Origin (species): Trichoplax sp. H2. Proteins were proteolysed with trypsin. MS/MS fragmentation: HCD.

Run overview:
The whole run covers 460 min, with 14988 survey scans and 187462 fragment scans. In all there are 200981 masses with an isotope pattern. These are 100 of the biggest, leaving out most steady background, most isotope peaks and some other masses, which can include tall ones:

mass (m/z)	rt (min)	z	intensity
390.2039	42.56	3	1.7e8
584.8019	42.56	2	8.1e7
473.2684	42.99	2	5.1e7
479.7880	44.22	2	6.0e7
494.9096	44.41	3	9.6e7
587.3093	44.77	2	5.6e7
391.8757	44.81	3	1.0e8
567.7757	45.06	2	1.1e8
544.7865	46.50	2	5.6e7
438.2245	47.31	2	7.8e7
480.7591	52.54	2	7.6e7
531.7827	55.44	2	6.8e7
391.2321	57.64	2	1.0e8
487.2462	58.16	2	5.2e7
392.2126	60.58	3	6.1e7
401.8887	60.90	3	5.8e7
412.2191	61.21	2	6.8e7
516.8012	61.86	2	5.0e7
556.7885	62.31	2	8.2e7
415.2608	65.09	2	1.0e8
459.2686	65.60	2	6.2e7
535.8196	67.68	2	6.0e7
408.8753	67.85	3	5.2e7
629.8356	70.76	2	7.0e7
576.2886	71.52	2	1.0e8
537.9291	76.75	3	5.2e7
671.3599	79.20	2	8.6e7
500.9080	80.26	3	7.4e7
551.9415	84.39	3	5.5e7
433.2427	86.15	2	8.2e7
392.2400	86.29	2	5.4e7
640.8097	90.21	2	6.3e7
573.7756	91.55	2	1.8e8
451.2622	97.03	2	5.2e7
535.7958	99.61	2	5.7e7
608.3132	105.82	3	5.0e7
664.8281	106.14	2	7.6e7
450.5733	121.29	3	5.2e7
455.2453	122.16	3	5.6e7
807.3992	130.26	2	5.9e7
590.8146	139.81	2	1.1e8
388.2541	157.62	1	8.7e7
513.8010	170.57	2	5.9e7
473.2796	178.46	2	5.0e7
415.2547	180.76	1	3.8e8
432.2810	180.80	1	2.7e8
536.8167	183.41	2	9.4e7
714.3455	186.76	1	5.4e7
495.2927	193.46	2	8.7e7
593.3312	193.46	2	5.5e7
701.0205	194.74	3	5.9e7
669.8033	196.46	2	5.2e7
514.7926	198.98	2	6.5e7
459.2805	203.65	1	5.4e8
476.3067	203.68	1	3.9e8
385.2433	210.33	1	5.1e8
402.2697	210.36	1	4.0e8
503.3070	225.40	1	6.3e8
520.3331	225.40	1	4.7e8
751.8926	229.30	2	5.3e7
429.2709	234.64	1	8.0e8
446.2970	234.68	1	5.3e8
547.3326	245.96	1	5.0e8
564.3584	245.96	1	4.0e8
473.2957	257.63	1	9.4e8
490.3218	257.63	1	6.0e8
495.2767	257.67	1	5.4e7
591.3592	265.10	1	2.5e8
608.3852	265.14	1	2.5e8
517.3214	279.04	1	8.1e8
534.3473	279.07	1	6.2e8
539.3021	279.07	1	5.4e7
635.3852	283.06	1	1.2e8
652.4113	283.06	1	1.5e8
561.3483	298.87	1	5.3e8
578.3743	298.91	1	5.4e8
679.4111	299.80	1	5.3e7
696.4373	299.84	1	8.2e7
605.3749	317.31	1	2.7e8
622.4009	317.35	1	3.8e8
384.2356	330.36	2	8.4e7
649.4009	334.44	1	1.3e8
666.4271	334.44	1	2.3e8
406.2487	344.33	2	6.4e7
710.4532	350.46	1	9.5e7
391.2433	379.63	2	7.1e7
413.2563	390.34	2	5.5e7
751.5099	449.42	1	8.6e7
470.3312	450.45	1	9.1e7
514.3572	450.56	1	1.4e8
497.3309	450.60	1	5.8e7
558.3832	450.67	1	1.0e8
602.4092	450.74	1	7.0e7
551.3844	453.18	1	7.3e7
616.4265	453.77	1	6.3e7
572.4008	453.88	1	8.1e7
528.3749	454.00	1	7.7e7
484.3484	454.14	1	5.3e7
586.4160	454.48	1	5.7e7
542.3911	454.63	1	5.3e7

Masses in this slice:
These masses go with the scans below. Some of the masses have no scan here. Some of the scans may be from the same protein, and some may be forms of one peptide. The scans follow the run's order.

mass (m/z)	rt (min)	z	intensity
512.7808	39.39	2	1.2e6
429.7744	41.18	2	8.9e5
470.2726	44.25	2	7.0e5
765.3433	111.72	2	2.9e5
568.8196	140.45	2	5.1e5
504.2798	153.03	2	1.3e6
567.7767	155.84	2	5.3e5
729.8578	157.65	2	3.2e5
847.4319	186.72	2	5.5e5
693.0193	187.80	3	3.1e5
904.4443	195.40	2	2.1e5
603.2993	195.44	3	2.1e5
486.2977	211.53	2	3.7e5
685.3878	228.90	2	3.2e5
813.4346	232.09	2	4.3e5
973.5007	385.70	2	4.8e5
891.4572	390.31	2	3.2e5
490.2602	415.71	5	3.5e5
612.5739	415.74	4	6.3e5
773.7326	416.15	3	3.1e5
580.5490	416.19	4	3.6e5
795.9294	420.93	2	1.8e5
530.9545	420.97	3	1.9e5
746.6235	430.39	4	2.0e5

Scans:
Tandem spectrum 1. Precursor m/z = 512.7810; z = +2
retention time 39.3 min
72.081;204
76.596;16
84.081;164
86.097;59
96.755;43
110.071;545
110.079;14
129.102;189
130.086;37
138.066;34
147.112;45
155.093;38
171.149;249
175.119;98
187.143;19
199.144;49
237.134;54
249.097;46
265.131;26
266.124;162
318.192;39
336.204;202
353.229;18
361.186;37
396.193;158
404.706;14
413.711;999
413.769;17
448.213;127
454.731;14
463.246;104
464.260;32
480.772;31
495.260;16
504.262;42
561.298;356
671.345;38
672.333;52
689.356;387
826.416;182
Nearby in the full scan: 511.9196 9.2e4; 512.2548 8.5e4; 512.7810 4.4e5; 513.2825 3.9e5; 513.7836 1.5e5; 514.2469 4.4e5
Possible identities: {"VVHQLSGER": "confident, 99%"}
Marked peaks:
72.081;204 (imm V)
76.596;16 (?)
84.081;164 (?)
86.097;59 (imm L/I)
96.755;43 (?)
110.071;545 (imm H)
110.079;14 (?)
129.102;189 (?)
130.086;37 (?)
138.066;34 (?)
147.112;45 (?)
155.093;38 (?)
171.149;249 (a2)
175.119;98 (y1)
187.143;19 (?)
199.144;49 (b2)
237.134;54 (VH internal)
249.097;46 (?)
265.131;26 (?)
266.124;162 (HQ internal)
318.192;39 (b3-H2O)
336.204;202 (b3)
353.229;18 (?)
361.186;37 (y3)
396.193;158 (?)
404.706;14 (y7-H2O 2+)
413.711;999 (y7 2+)
413.769;17 (?)
448.213;127 (y4)
454.731;14 (y8-NH3 2+)
463.246;104 (y8 2+)
464.260;32 (b4)
480.772;31 (?)
495.260;16 (?)
504.262;42 (prec-NH3 2+)
561.298;356 (y5)
671.345;38 (y6-H2O)
672.333;52 (y6-NH3)
689.356;387 (y6)
826.416;182 (y7)

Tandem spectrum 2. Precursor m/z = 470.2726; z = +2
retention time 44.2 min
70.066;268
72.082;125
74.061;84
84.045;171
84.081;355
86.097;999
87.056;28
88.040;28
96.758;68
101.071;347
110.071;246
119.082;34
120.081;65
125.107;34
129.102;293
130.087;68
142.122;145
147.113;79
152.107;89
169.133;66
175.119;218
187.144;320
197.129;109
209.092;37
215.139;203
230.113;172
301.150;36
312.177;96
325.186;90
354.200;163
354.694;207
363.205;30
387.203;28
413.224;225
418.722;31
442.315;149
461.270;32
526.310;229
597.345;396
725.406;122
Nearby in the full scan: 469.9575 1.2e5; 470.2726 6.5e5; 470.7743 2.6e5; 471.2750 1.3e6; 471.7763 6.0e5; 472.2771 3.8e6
Possible identities: {"LTQALTHR": "confident, 99%"}
Marked peaks:
70.066;268 (?)
72.082;125 (?)
74.061;84 (imm T)
84.045;171 (imm Q-NH3)
84.081;355 (?)
86.097;999 (imm L/I)
87.056;28 (?)
88.040;28 (?)
96.758;68 (?)
101.071;347 (imm Q)
110.071;246 (imm H)
119.082;34 (?)
120.081;65 (?)
125.107;34 (?)
129.102;293 (?)
130.087;68 (?)
142.122;145 (?)
147.113;79 (?)
152.107;89 (?)
169.133;66 (?)
175.119;218 (y1)
187.144;320 (a2)
197.129;109 (b2-H2O)
209.092;37 (?)
215.139;203 (b2)
230.113;172 (TQ internal)
301.150;36 (TQA internal)
312.177;96 (y2)
325.186;90 (b3-H2O)
354.200;163 (y6-H2O 2+)
354.694;207 (y6-NH3 2+)
363.205;30 (y6 2+)
387.203;28 (?)
413.224;225 (y3)
418.722;31 (?)
442.315;149 (?)
461.270;32 (prec-H2O 2+)
526.310;229 (y4)
597.345;396 (y5)
725.406;122 (y6)

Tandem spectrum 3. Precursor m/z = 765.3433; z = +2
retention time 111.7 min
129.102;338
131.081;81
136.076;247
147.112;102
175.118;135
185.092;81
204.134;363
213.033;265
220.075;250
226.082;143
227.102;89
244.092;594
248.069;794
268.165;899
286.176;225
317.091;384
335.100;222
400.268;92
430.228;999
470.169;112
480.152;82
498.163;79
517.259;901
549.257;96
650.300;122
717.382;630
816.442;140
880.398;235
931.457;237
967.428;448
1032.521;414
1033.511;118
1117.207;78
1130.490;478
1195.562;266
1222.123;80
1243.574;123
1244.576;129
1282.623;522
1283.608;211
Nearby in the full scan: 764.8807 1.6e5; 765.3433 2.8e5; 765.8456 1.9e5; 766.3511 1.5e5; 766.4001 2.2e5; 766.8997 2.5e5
Possible identities: {"SC[Carbamidomethyl]SYTDVTVSPEGK": "confident, 99%"}
Marked peaks:
129.102;338 (y1-H2O)
131.081;81 (?)
136.076;247 (imm Y)
147.112;102 (y1)
175.118;135 (?)
185.092;81 (SP internal)
204.134;363 (y2)
213.033;265 (?)
220.075;250 (a2)
226.082;143 (?)
227.102;89 (PE internal)
244.092;594 (?)
248.069;794 (b2)
268.165;899 (?)
286.176;225 (?)
317.091;384 (b3-H2O)
335.100;222 (b3)
400.268;92 (?)
430.228;999 (y4)
470.169;112 (a4)
480.152;82 (b4-H2O)
498.163;79 (b4)
517.259;901 (y5)
549.257;96 (?)
650.300;122 (?)
717.382;630 (?)
816.442;140 (y8)
880.398;235 (?)
931.457;237 (?)
967.428;448 (?)
1032.521;414 (y10)
1033.511;118 (?)
1117.207;78 (?)
1130.490;478 (?)
1195.562;266 (?)
1222.123;80 (?)
1243.574;123 (?)
1244.576;129 (?)
1282.623;522 (?)
1283.608;211 (?)

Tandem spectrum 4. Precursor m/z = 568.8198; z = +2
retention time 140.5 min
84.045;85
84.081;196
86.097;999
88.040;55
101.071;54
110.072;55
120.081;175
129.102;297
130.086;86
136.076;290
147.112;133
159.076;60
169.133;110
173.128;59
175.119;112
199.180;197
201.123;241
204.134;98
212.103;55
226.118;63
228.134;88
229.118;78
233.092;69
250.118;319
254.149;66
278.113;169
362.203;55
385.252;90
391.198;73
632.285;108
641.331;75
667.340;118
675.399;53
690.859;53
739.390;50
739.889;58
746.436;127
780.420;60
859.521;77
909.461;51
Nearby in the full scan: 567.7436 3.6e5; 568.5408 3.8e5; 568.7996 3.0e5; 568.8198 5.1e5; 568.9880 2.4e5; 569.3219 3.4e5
Possible identities: {"NYIATVIQSK": "confident, 99%"}
Marked peaks:
84.045;85 (imm Q-NH3)
84.081;196 (imm K-NH3)
86.097;999 (imm L/I)
88.040;55 (?)
101.071;54 (imm Q)
110.072;55 (?)
120.081;175 (?)
129.102;297 (y1-H2O)
130.086;86 (y1-NH3)
136.076;290 (imm Y)
147.112;133 (y1)
159.076;60 (?)
169.133;110 (?)
173.128;59 (TV-CO internal)
175.119;112 (?)
199.180;197 (?)
201.123;241 (TV internal)
204.134;98 (?)
212.103;55 (?)
226.118;63 (?)
228.134;88 (?)
229.118;78 (?)
233.092;69 (?)
250.118;319 (a2)
254.149;66 (?)
278.113;169 (b2)
362.203;55 (y3)
385.252;90 (?)
391.198;73 (b3)
632.285;108 (?)
641.331;75 (?)
667.340;118 (?)
675.399;53 (y6)
690.859;53 (?)
739.390;50 (?)
739.889;58 (?)
746.436;127 (y7)
780.420;60 (?)
859.521;77 (y8)
909.461;51 (?)

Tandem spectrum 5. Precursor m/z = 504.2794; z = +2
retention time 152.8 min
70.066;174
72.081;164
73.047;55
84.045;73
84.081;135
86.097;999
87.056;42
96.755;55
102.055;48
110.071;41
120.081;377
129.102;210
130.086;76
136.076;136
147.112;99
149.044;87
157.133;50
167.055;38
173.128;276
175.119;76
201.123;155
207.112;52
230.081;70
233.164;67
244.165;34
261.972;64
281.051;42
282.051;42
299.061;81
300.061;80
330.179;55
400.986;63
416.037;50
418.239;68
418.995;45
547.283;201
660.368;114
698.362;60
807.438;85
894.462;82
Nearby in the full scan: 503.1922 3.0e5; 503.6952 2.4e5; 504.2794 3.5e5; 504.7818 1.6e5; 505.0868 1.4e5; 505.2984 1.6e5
Possible identities: {"ISFLETAAR": "confident, 99%"}
Marked peaks:
70.066;174 (?)
72.081;164 (?)
73.047;55 (?)
84.045;73 (imm E-H2O)
84.081;135 (?)
86.097;999 (imm L/I)
87.056;42 (?)
96.755;55 (?)
102.055;48 (imm E)
110.071;41 (?)
120.081;377 (imm F)
129.102;210 (?)
130.086;76 (?)
136.076;136 (?)
147.112;99 (?)
149.044;87 (?)
157.133;50 (?)
167.055;38 (?)
173.128;276 (a2)
175.119;76 (y1)
201.123;155 (b2)
207.112;52 (?)
230.081;70 (?)
233.164;67 (?)
244.165;34 (?)
261.972;64 (?)
281.051;42 (?)
282.051;42 (?)
299.061;81 (?)
300.061;80 (?)
330.179;55 (b3-H2O)
400.986;63 (?)
416.037;50 (?)
418.239;68 (y4)
418.995;45 (?)
547.283;201 (y5)
660.368;114 (y6)
698.362;60 (?)
807.438;85 (y7)
894.462;82 (y8)

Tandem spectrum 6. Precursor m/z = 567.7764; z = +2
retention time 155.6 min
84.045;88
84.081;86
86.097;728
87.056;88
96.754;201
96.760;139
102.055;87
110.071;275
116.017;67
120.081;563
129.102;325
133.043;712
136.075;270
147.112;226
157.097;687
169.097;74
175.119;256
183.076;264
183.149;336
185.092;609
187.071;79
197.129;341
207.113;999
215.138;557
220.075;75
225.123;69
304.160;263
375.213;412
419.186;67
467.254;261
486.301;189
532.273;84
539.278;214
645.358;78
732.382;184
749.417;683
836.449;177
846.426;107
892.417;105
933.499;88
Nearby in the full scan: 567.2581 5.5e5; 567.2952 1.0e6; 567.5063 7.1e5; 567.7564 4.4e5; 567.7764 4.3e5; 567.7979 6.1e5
Possible identities: {"EIC[Carbamidomethyl]SLLDER": "confident, 99%"}
Marked peaks:
84.045;88 (imm E-H2O)
84.081;86 (?)
86.097;728 (imm L/I)
87.056;88 (?)
96.754;201 (?)
96.760;139 (?)
102.055;87 (a1)
110.071;275 (?)
116.017;67 (?)
120.081;563 (?)
129.102;325 (?)
133.043;712 (imm C(cam))
136.075;270 (?)
147.112;226 (?)
157.097;687 (?)
169.097;74 (?)
175.119;256 (y1)
183.076;264 (?)
183.149;336 (?)
185.092;609 (?)
187.071;79 (?)
197.129;341 (?)
207.113;999 (?)
215.138;557 (a2)
220.075;75 (?)
225.123;69 (b2-H2O)
304.160;263 (y2)
375.213;412 (?)
419.186;67 (y3)
467.254;261 (?)
486.301;189 (?)
532.273;84 (y4)
539.278;214 (?)
645.358;78 (y5)
732.382;184 (y6)
749.417;683 (?)
836.449;177 (?)
846.426;107 (?)
892.417;105 (y7)
933.499;88 (?)

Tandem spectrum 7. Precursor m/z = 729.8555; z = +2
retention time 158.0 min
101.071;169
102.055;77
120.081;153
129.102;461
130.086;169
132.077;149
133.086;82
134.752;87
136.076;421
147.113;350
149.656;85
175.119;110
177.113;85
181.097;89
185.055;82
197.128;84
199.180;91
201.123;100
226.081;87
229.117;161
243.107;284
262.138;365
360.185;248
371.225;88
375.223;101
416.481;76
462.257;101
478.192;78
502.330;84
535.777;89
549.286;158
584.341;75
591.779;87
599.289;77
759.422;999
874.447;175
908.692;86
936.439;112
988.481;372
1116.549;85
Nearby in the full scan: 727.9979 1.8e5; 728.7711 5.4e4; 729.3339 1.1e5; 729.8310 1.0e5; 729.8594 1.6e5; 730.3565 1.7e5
Possible identities: {"IDNQNDPLSSLDK": "confident, 99%"}
Marked peaks:
101.071;169 (imm Q)
102.055;77 (?)
120.081;153 (?)
129.102;461 (y1-H2O)
130.086;169 (y1-NH3)
132.077;149 (?)
133.086;82 (?)
134.752;87 (?)
136.076;421 (?)
147.113;350 (y1)
149.656;85 (?)
175.119;110 (?)
177.113;85 (?)
181.097;89 (?)
185.055;82 (?)
197.128;84 (?)
199.180;91 (?)
201.123;100 (a2)
226.081;87 (?)
229.117;161 (b2)
243.107;284 (NQ internal)
262.138;365 (y2)
360.185;248 (?)
371.225;88 (?)
375.223;101 (y3)
416.481;76 (?)
462.257;101 (y4)
478.192;78 (?)
502.330;84 (?)
535.777;89 (?)
549.286;158 (y5)
584.341;75 (?)
591.779;87 (?)
599.289;77 (?)
759.422;999 (y7)
874.447;175 (y8)
908.692;86 (?)
936.439;112 (?)
988.481;372 (y9)
1116.549;85 (y10)

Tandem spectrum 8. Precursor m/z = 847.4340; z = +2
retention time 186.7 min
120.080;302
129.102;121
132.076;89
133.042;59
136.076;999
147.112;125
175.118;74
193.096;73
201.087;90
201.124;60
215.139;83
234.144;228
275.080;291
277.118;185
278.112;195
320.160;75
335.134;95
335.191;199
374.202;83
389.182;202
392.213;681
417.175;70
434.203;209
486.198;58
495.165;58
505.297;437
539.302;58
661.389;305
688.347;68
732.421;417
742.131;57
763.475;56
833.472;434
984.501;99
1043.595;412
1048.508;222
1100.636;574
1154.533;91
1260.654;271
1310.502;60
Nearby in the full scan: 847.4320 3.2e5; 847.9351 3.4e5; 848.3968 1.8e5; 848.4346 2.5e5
Possible identities: {"VGYNC[Carbamidomethyl]GPLTAGVIGTSK": "confident, 99%"}
Marked peaks:
120.080;302 (?)
129.102;121 (a2)
132.076;89 (?)
133.042;59 (imm C(cam))
136.076;999 (imm Y)
147.112;125 (y1)
175.118;74 (?)
193.096;73 (?)
201.087;90 (?)
201.124;60 (?)
215.139;83 (LT internal)
234.144;228 (y2)
275.080;291 (NC[Carbamidomethyl] internal)
277.118;185 (?)
278.112;195 (YN internal)
320.160;75 (b3)
335.134;95 (GYN internal)
335.191;199 (y3)
374.202;83 (y4-H2O)
389.182;202 (?)
392.213;681 (y4)
417.175;70 (b4-NH3)
434.203;209 (b4)
486.198;58 (?)
495.165;58 (GYNC[Carbamidomethyl] internal)
505.297;437 (y5)
539.302;58 (?)
661.389;305 (y7)
688.347;68 (?)
732.421;417 (y8)
742.131;57 (?)
763.475;56 (?)
833.472;434 (y9)
984.501;99 (?)
1043.595;412 (?)
1048.508;222 (?)
1100.636;574 (y12)
1154.533;91 (?)
1260.654;271 (y13)
1310.502;60 (?)

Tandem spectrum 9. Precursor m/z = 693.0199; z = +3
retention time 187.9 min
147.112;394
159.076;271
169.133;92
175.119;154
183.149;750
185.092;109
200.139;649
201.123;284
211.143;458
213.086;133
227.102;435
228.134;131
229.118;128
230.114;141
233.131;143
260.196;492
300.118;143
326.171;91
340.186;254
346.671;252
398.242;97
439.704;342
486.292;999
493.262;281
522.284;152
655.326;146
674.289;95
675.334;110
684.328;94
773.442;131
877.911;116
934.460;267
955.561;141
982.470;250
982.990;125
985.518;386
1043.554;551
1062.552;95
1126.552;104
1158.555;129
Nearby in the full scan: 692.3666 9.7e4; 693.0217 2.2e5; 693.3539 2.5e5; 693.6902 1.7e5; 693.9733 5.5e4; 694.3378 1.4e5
Possible identities: {"LPIDTQHADTPDSSIPEIK": "fairly confident, 90%"}
Marked peaks:
147.112;394 (y1)
159.076;271 (?)
169.133;92 (?)
175.119;154 (?)
183.149;750 (a2)
185.092;109 (PD-CO internal)
200.139;649 (?)
201.123;284 (SI internal)
211.143;458 (b2)
213.086;133 (PD internal)
227.102;435 (PE internal)
228.134;131 (?)
229.118;128 (ID internal)
230.114;141 (TQ internal)
233.131;143 (?)
260.196;492 (y2)
300.118;143 (PDS internal)
326.171;91 (PID internal)
340.186;254 (IPE internal)
346.671;252 (?)
398.242;97 (?)
439.704;342 (?)
486.292;999 (y4)
493.262;281 (y9 2+)
522.284;152 (?)
655.326;146 (y18 3+)
674.289;95 (?)
675.334;110 (?)
684.328;94 (?)
773.442;131 (y7)
877.911;116 (?)
934.460;267 (?)
955.561;141 (?)
982.470;250 (?)
982.990;125 (?)
985.518;386 (y9)
1043.554;551 (?)
1062.552;95 (?)
1126.552;104 (?)
1158.555;129 (?)

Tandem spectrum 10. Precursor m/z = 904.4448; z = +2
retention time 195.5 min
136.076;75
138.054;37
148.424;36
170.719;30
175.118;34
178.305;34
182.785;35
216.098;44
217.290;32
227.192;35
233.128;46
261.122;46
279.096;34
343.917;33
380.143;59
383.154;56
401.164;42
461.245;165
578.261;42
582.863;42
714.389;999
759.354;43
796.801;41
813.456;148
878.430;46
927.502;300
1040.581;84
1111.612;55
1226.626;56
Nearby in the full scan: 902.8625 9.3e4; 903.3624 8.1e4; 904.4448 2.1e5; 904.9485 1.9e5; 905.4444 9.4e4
Possible identities: {"ESTTYDALNVPGVGAGTR": "fairly confident, 90%"}
Marked peaks:
136.076;75 (imm Y)
138.054;37 (?)
148.424;36 (?)
170.719;30 (?)
175.118;34 (y1)
178.305;34 (?)
182.785;35 (?)
216.098;44 (?)
217.290;32 (?)
227.192;35 (?)
233.128;46 (?)
261.122;46 (?)
279.096;34 (YD internal)
343.917;33 (?)
380.143;59 (TYD internal)
383.154;56 (?)
401.164;42 (b4-H2O)
461.245;165 (y5)
578.261;42 (?)
582.863;42 (?)
714.389;999 (y8)
759.354;43 (?)
796.801;41 (?)
813.456;148 (y9)
878.430;46 (?)
927.502;300 (y10)
1040.581;84 (y11)
1111.612;55 (y12)
1226.626;56 (y13)

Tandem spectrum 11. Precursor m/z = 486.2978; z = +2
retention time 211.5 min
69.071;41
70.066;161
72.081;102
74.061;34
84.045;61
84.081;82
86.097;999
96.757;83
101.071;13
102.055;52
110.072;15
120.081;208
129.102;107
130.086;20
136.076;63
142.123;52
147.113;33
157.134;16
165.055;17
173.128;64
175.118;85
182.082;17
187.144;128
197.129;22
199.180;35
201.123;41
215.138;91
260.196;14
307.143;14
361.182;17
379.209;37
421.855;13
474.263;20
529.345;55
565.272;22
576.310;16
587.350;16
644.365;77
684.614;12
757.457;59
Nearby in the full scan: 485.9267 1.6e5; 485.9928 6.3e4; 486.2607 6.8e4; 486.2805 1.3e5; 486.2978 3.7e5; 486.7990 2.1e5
Possible identities: {"TIGLLLADR": "confident, 98%"}
Marked peaks:
69.071;41 (?)
70.066;161 (?)
72.081;102 (?)
74.061;34 (a1)
84.045;61 (?)
84.081;82 (?)
86.097;999 (imm L/I)
96.757;83 (?)
101.071;13 (?)
102.055;52 (?)
110.072;15 (?)
120.081;208 (?)
129.102;107 (?)
130.086;20 (?)
136.076;63 (?)
142.123;52 (?)
147.113;33 (?)
157.134;16 (?)
165.055;17 (?)
173.128;64 (?)
175.118;85 (y1)
182.082;17 (?)
187.144;128 (a2)
197.129;22 (b2-H2O)
199.180;35 (?)
201.123;41 (?)
215.138;91 (b2)
260.196;14 (?)
307.143;14 (?)
361.182;17 (y3)
379.209;37 (?)
421.855;13 (?)
474.263;20 (y4)
529.345;55 (?)
565.272;22 (?)
576.310;16 (?)
587.350;16 (y5)
644.365;77 (?)
684.614;12 (?)
757.457;59 (y7)

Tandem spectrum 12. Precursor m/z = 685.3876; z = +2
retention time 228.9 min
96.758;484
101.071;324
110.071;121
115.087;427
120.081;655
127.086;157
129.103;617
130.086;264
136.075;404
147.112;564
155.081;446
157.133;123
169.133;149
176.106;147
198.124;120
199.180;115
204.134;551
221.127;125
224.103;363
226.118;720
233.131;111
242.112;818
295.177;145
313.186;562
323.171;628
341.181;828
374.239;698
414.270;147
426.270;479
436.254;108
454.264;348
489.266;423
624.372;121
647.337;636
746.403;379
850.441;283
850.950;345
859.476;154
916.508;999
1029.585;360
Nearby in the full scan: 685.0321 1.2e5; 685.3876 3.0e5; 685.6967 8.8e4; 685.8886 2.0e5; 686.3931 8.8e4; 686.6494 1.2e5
Possible identities: {"APTALVEASELLR": "tentative, 50%"}
Marked peaks:
96.758;484 (?)
101.071;324 (?)
110.071;121 (?)
115.087;427 (?)
120.081;655 (?)
127.086;157 (?)
129.103;617 (?)
130.086;264 (?)
136.075;404 (?)
147.112;564 (?)
155.081;446 (?)
157.133;123 (?)
169.133;149 (?)
176.106;147 (?)
198.124;120 (?)
199.180;115 (?)
204.134;551 (?)
221.127;125 (?)
224.103;363 (?)
226.118;720 (?)
233.131;111 (?)
242.112;818 (?)
295.177;145 (?)
313.186;562 (a4)
323.171;628 (b4-H2O)
341.181;828 (b4)
374.239;698 (?)
414.270;147 (?)
426.270;479 (a5)
436.254;108 (b5-H2O)
454.264;348 (b5)
489.266;423 (?)
624.372;121 (?)
647.337;636 (?)
746.403;379 (?)
850.441;283 (?)
850.950;345 (?)
859.476;154 (?)
916.508;999 (y8)
1029.585;360 (y9)

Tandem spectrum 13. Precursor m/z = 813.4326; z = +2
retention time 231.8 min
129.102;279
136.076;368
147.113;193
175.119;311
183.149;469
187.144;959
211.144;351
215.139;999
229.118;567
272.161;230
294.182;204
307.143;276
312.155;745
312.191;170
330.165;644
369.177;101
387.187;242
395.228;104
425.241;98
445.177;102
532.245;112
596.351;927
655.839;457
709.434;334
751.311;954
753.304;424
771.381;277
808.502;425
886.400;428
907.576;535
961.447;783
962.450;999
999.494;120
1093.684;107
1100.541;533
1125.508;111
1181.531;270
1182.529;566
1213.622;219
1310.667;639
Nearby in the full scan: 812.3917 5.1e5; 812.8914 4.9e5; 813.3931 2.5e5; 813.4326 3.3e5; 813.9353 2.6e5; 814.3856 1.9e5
Possible identities: {"TLTPLTIDQAYYAR": "confident, 99%"}
Marked peaks:
129.102;279 (?)
136.076;368 (imm Y)
147.113;193 (?)
175.119;311 (y1)
183.149;469 (?)
187.144;959 (a2)
211.144;351 (?)
215.139;999 (b2)
229.118;567 (?)
272.161;230 (?)
294.182;204 (LTP-H2O internal)
307.143;276 (?)
312.155;745 (?)
312.191;170 (LTP internal)
330.165;644 (?)
369.177;101 (?)
387.187;242 (?)
395.228;104 (b4-H2O)
425.241;98 (?)
445.177;102 (?)
532.245;112 (?)
596.351;927 (?)
655.839;457 (y11 2+)
709.434;334 (?)
751.311;954 (?)
753.304;424 (?)
771.381;277 (y6)
808.502;425 (?)
886.400;428 (y7)
907.576;535 (?)
961.447;783 (?)
962.450;999 (?)
999.494;120 (y8)
1093.684;107 (?)
1100.541;533 (y9)
1125.508;111 (?)
1181.531;270 (?)
1182.529;566 (?)
1213.622;219 (y10)
1310.667;639 (y11)
Another precursor seems to contribute: IDTIGYPLPSMEC[Carbamidomethyl]K, charge 2, m/z 812.39; its peaks: y1 147.11, b2 229.12, y2 307.14, b3 330.17, y6 751.31, y8 961.45, y10 1181.53

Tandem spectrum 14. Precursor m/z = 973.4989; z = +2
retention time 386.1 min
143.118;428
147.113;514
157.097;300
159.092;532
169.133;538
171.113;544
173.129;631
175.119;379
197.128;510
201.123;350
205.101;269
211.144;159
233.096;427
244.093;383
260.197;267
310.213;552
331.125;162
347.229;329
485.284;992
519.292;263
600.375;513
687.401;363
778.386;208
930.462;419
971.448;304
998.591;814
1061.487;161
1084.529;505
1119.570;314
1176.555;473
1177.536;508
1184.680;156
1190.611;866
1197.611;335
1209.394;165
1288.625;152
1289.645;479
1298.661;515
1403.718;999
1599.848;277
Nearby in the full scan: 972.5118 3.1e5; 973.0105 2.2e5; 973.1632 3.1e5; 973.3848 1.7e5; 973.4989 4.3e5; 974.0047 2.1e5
Possible identities: {"QDSLVNVADLIQC[Carbamidomethyl]TEIK": "confident, 99%"}
Marked peaks:
143.118;428 (?)
147.113;514 (y1)
157.097;300 (?)
159.092;532 (?)
169.133;538 (?)
171.113;544 (?)
173.129;631 (?)
175.119;379 (?)
197.128;510 (?)
201.123;350 (?)
205.101;269 (?)
211.144;159 (?)
233.096;427 (?)
244.093;383 (b2)
260.197;267 (y2)
310.213;552 (?)
331.125;162 (b3)
347.229;329 (?)
485.284;992 (?)
519.292;263 (?)
600.375;513 (?)
687.401;363 (?)
778.386;208 (?)
930.462;419 (?)
971.448;304 (?)
998.591;814 (?)
1061.487;161 (?)
1084.529;505 (?)
1119.570;314 (y9)
1176.555;473 (?)
1177.536;508 (?)
1184.680;156 (?)
1190.611;866 (y10)
1197.611;335 (?)
1209.394;165 (?)
1288.625;152 (?)
1289.645;479 (?)
1298.661;515 (?)
1403.718;999 (y12)
1599.848;277 (?)

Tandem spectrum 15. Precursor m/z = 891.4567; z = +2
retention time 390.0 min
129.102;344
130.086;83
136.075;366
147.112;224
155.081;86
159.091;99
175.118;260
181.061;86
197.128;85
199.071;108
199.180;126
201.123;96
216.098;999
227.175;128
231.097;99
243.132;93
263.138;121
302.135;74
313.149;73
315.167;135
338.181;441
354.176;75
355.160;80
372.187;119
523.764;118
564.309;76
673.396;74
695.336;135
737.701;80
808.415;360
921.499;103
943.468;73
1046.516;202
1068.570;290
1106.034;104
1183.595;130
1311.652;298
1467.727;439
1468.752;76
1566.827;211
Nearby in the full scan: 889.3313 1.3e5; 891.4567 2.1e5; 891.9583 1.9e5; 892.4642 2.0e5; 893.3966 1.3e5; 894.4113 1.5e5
Possible identities: {"SQVGVQDFILLEDYR": "confident, 99%"}
Marked peaks:
129.102;344 (?)
130.086;83 (?)
136.075;366 (imm Y)
147.112;224 (?)
155.081;86 (?)
159.091;99 (?)
175.118;260 (y1)
181.061;86 (?)
197.128;85 (?)
199.071;108 (b2-NH3)
199.180;126 (IL-CO internal)
201.123;96 (?)
216.098;999 (b2)
227.175;128 (IL internal)
231.097;99 (?)
243.132;93 (LE internal)
263.138;121 (?)
302.135;74 (?)
313.149;73 (?)
315.167;135 (b3)
338.181;441 (y2)
354.176;75 (b4-H2O)
355.160;80 (b4-NH3)
372.187;119 (b4)
523.764;118 (?)
564.309;76 (?)
673.396;74 (?)
695.336;135 (y5)
737.701;80 (?)
808.415;360 (y6)
921.499;103 (y7)
943.468;73 (?)
1046.516;202 (?)
1068.570;290 (y8)
1106.034;104 (?)
1183.595;130 (y9)
1311.652;298 (y10)
1467.727;439 (y12)
1468.752;76 (?)
1566.827;211 (y13)

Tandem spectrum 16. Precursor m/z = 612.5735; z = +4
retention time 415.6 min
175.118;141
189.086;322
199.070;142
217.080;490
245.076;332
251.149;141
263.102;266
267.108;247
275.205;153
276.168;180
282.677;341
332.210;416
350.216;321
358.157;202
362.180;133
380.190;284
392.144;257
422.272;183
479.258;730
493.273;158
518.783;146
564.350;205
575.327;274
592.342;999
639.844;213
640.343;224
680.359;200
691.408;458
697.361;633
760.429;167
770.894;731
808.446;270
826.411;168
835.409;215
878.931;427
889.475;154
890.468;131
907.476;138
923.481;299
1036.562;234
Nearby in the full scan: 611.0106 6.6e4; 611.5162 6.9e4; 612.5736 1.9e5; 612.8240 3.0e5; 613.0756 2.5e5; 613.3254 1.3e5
Possible identities: {"VLHELVSEFDELLDKEEFKK": "confident, 99%"}
Marked peaks:
175.118;141 (?)
189.086;322 (SE-CO internal)
199.070;142 (SE-H2O internal)
217.080;490 (SE internal)
245.076;332 (DE internal)
251.149;141 (LH internal)
263.102;266 (FD internal)
267.108;247 (HE internal)
275.205;153 (y2)
276.168;180 (FK internal)
282.677;341 (?)
332.210;416 (b3-H2O)
350.216;321 (b3)
358.157;202 (DEL internal)
362.180;133 (LHE-H2O internal)
380.190;284 (LHE internal)
392.144;257 (EFD internal)
422.272;183 (y3)
479.258;730 (b4)
493.273;158 (LHEL internal)
518.783;146 (y8 2+)
564.350;205 (a5)
575.327;274 (y9 2+)
592.342;999 (b5)
639.844;213 (y10 2+)
640.343;224 (y10 2+ M+1)
680.359;200 (y5)
691.408;458 (b6)
697.361;633 (y11 2+)
760.429;167 (b7-H2O)
770.894;731 (y12 2+)
808.446;270 (y6)
826.411;168 (y13-H2O 2+)
835.409;215 (y13 2+)
878.931;427 (y14 2+)
889.475;154 (b8-H2O)
890.468;131 (?)
907.476;138 (b8)
923.481;299 (y7)
1036.562;234 (y8)

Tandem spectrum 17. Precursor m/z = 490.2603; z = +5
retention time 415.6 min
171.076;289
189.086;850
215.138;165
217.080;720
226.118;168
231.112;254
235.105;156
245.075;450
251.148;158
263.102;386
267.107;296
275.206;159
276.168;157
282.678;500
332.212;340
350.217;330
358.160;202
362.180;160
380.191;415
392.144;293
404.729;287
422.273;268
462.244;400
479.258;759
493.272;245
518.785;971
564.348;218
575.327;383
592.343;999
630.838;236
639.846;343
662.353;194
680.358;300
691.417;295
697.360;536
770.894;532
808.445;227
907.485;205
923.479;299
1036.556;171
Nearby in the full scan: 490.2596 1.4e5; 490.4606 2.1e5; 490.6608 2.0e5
Same neutral mass as scan 16, in a different charge state and at about the same time. The peaks in common include scan 16's y6, y7, y8, y8 2+, y9 2+, y10 2+, y11 2+ and y12 2+.
Possible identities: {"VLHELVSEFDELLDKEEFKK": "confident, 99%"}
Marked peaks:
171.076;289 (?)
189.086;850 (SE-CO internal)
215.138;165 (?)
217.080;720 (SE internal)
226.118;168 (?)
231.112;254 (?)
235.105;156 (FD-CO internal)
245.075;450 (DE internal)
251.148;158 (LH internal)
263.102;386 (FD internal)
267.107;296 (HE internal)
275.206;159 (y2)
276.168;157 (FK internal)
282.678;500 (?)
332.212;340 (?)
350.217;330 (b3)
358.160;202 (DEL internal)
362.180;160 (LHE-H2O internal)
380.191;415 (LHE internal)
392.144;293 (EFD internal)
404.729;287 (y6 2+)
422.273;268 (y3)
462.244;400 (y7 2+)
479.258;759 (b4)
493.272;245 (LHEL internal)
518.785;971 (y8 2+)
564.348;218 (a5)
575.327;383 (y9 2+)
592.343;999 (b5)
630.838;236 (y10-H2O 2+)
639.846;343 (y10 2+)
662.353;194 (y5-H2O)
680.358;300 (y5)
691.417;295 (b6)
697.360;536 (y11 2+)
770.894;532 (y12 2+)
808.445;227 (y6)
907.485;205 (b8)
923.479;299 (y7)
1036.556;171 (y8)

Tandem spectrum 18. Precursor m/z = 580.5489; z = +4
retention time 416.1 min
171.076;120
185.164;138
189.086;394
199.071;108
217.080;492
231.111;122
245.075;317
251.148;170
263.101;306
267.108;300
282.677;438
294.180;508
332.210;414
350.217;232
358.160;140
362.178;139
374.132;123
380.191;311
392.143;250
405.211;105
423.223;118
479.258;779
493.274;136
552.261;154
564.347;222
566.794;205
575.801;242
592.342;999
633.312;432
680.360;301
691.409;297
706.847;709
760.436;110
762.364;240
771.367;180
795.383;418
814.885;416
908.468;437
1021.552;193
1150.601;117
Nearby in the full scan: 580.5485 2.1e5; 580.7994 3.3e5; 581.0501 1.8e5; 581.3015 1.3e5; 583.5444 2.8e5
Against scan 16, the neutral mass is about 128.10 Da lighter. Shared peaks include scan 16's b3, b4, b5 and b6. Shifted by that mass: scan 16's y3 to 294.18 (y2 here), y5 to 552.26 (y4 here), y6 to 680.36 (y5 here), y7 to 795.38 (y6 here), y8 to 908.47 (y7 here).
Possible identities: {"VLHELVSEFDELLDKEEFK": "confident, 99%"}
Marked peaks:
171.076;120 (?)
185.164;138 (a2)
189.086;394 (SE-CO internal)
199.071;108 (SE-H2O internal)
217.080;492 (SE internal)
231.111;122 (?)
245.075;317 (DE internal)
251.148;170 (LH internal)
263.101;306 (FD internal)
267.108;300 (HE internal)
282.677;438 (?)
294.180;508 (y2)
332.210;414 (b3-H2O)
350.217;232 (b3)
358.160;140 (DEL internal)
362.178;139 (LHE-H2O internal)
374.132;123 (EFD-H2O internal)
380.191;311 (LHE internal)
392.143;250 (EFD internal)
405.211;105 (y3-H2O)
423.223;118 (y3)
479.258;779 (b4)
493.274;136 (LHEL internal)
552.261;154 (y4)
564.347;222 (a5)
566.794;205 (y9-H2O 2+)
575.801;242 (y9 2+)
592.342;999 (b5)
633.312;432 (y10 2+)
680.360;301 (y5)
691.409;297 (b6)
706.847;709 (y11 2+)
760.436;110 (b7-H2O)
762.364;240 (y12-H2O 2+)
771.367;180 (y12 2+)
795.383;418 (y6)
814.885;416 (y13 2+)
908.468;437 (y7)
1021.552;193 (y8)
1150.601;117 (y9)

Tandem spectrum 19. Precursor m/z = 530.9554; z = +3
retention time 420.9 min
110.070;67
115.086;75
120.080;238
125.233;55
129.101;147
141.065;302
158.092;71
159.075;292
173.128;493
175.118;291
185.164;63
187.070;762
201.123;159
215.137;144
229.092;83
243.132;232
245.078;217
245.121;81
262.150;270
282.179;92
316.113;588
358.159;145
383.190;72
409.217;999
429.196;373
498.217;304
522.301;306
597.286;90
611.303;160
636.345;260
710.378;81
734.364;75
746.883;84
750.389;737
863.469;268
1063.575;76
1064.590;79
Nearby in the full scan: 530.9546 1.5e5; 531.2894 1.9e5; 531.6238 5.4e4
Possible identities: {"ADELVSLLNNLFSR": "confident, 99%"}
Marked peaks:
110.070;67 (?)
115.086;75 (?)
120.080;238 (imm F)
125.233;55 (?)
129.101;147 (?)
141.065;302 (?)
158.092;71 (y1-NH3)
159.075;292 (a2)
173.128;493 (SL-CO internal)
175.118;291 (y1)
185.164;63 (?)
187.070;762 (b2)
201.123;159 (SL internal)
215.137;144 (EL-CO internal)
229.092;83 (NN internal)
243.132;232 (EL internal)
245.078;217 (DE internal)
245.121;81 (y2-NH3)
262.150;270 (y2)
282.179;92 (?)
316.113;588 (b3)
358.159;145 (DEL internal)
383.190;72 (?)
409.217;999 (y3)
429.196;373 (b4)
498.217;304 (?)
522.301;306 (y4)
597.286;90 (b6-H2O)
611.303;160 (?)
636.345;260 (y5)
710.378;81 (?)
734.364;75 (?)
746.883;84 (?)
750.389;737 (y6)
863.469;268 (y7)
1063.575;76 (y9)
1064.590;79 (?)

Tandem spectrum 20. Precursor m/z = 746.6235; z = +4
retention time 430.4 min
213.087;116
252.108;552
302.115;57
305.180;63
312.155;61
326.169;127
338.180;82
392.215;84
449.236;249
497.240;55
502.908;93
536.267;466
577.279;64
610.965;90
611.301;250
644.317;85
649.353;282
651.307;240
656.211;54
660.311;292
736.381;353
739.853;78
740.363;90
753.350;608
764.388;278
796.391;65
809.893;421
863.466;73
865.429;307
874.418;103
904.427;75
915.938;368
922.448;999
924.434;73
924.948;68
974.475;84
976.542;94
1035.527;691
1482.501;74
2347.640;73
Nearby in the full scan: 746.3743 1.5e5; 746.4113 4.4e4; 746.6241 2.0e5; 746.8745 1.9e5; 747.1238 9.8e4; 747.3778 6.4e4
Possible identities: unknown

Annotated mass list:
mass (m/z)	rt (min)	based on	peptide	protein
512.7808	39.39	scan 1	VVHQLSGER	Myosin motor domain-containing protein (B3RJX2)
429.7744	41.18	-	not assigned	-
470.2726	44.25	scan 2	LTQALTHR	Myosin motor domain-containing protein (B3RJX2)
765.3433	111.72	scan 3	SC[Carbamidomethyl]SYTDVTVSPEGK	EML-like second beta-propeller domain-containing protein (B3S1R1)
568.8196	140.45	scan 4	NYIATVIQSK	Myosin motor domain-containing protein (B3RJX2)
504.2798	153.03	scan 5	ISFLETAAR	Myosin motor domain-containing protein (B3RJX2)
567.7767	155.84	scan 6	EIC[Carbamidomethyl]SLLDER	Myosin motor domain-containing protein (B3RJX2)
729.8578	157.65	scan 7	IDNQNDPLSSLDK	adenylate cyclase (B3S9N0)
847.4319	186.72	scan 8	VGYNC[Carbamidomethyl]GPLTAGVIGTSK	adenylate cyclase (B3S9N0)
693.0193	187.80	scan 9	LPIDTQHADTPDSSIPEIK	EML-like second beta-propeller domain-containing protein (B3S1R1)
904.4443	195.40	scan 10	ESTTYDALNVPGVGAGTR	adenylate cyclase (B3S9N0)
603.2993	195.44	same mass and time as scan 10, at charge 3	ESTTYDALNVPGVGAGTR	adenylate cyclase (B3S9N0)
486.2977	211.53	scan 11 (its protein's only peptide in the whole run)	TIGLLLADR	NADH:ubiquinone oxidoreductase intermediate-associated protein 30 domain-containing protein (B3RZ06) (rests on one peptide)
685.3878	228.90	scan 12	APTALVEASELLR (only a guess)	Myosin motor domain-containing protein (B3RJX2), if the peptide is right
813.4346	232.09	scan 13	TLTPLTIDQAYYAR	Myosin motor domain-containing protein (B3RJX2)
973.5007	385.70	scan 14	QDSLVNVADLIQC[Carbamidomethyl]TEIK	Myosin motor domain-containing protein (B3RJX2)
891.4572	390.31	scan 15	SQVGVQDFILLEDYR	Myosin motor domain-containing protein (B3RJX2)
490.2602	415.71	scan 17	VLHELVSEFDELLDKEEFKK	adenylate cyclase (B3S9N0)
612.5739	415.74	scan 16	VLHELVSEFDELLDKEEFKK	adenylate cyclase (B3S9N0)
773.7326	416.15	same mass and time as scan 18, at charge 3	VLHELVSEFDELLDKEEFK	adenylate cyclase (B3S9N0)
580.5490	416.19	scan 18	VLHELVSEFDELLDKEEFK	adenylate cyclase (B3S9N0)
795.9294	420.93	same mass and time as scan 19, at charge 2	ADELVSLLNNLFSR	adenylate cyclase (B3S9N0)
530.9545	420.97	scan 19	ADELVSLLNNLFSR	adenylate cyclase (B3S9N0)
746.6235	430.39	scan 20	not assigned	-

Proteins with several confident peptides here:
- Scans 1, 2, 4, 5, 6, 13, 14 and 15: 8 peptides of Myosin motor domain-containing protein (TRIADDRAFT_49825, B3RJX2, Trichoplax adhaerens). These scans cover residues 13-27, 195-203, 302-326, 335-348, 443-451, 701-710 and 780-788 of its 950 residues. Scan 12 may belong here too.
- Scans 3 and 9: 2 peptides of EML-like second beta-propeller domain-containing protein (TRIADDRAFT_27651, B3S1R1, Trichoplax adhaerens). These scans cover residues 322-340 and 552-565 of its 903 residues.
- Scans 7, 8, 10, 16, 17, 18 and 19: 6 peptides of adenylate cyclase (TRIADDRAFT_31746, B3S9N0, Trichoplax adhaerens). These scans cover residues 293-306, 452-464, 564-581, 960-979 and 1039-1055 of its 1126 residues.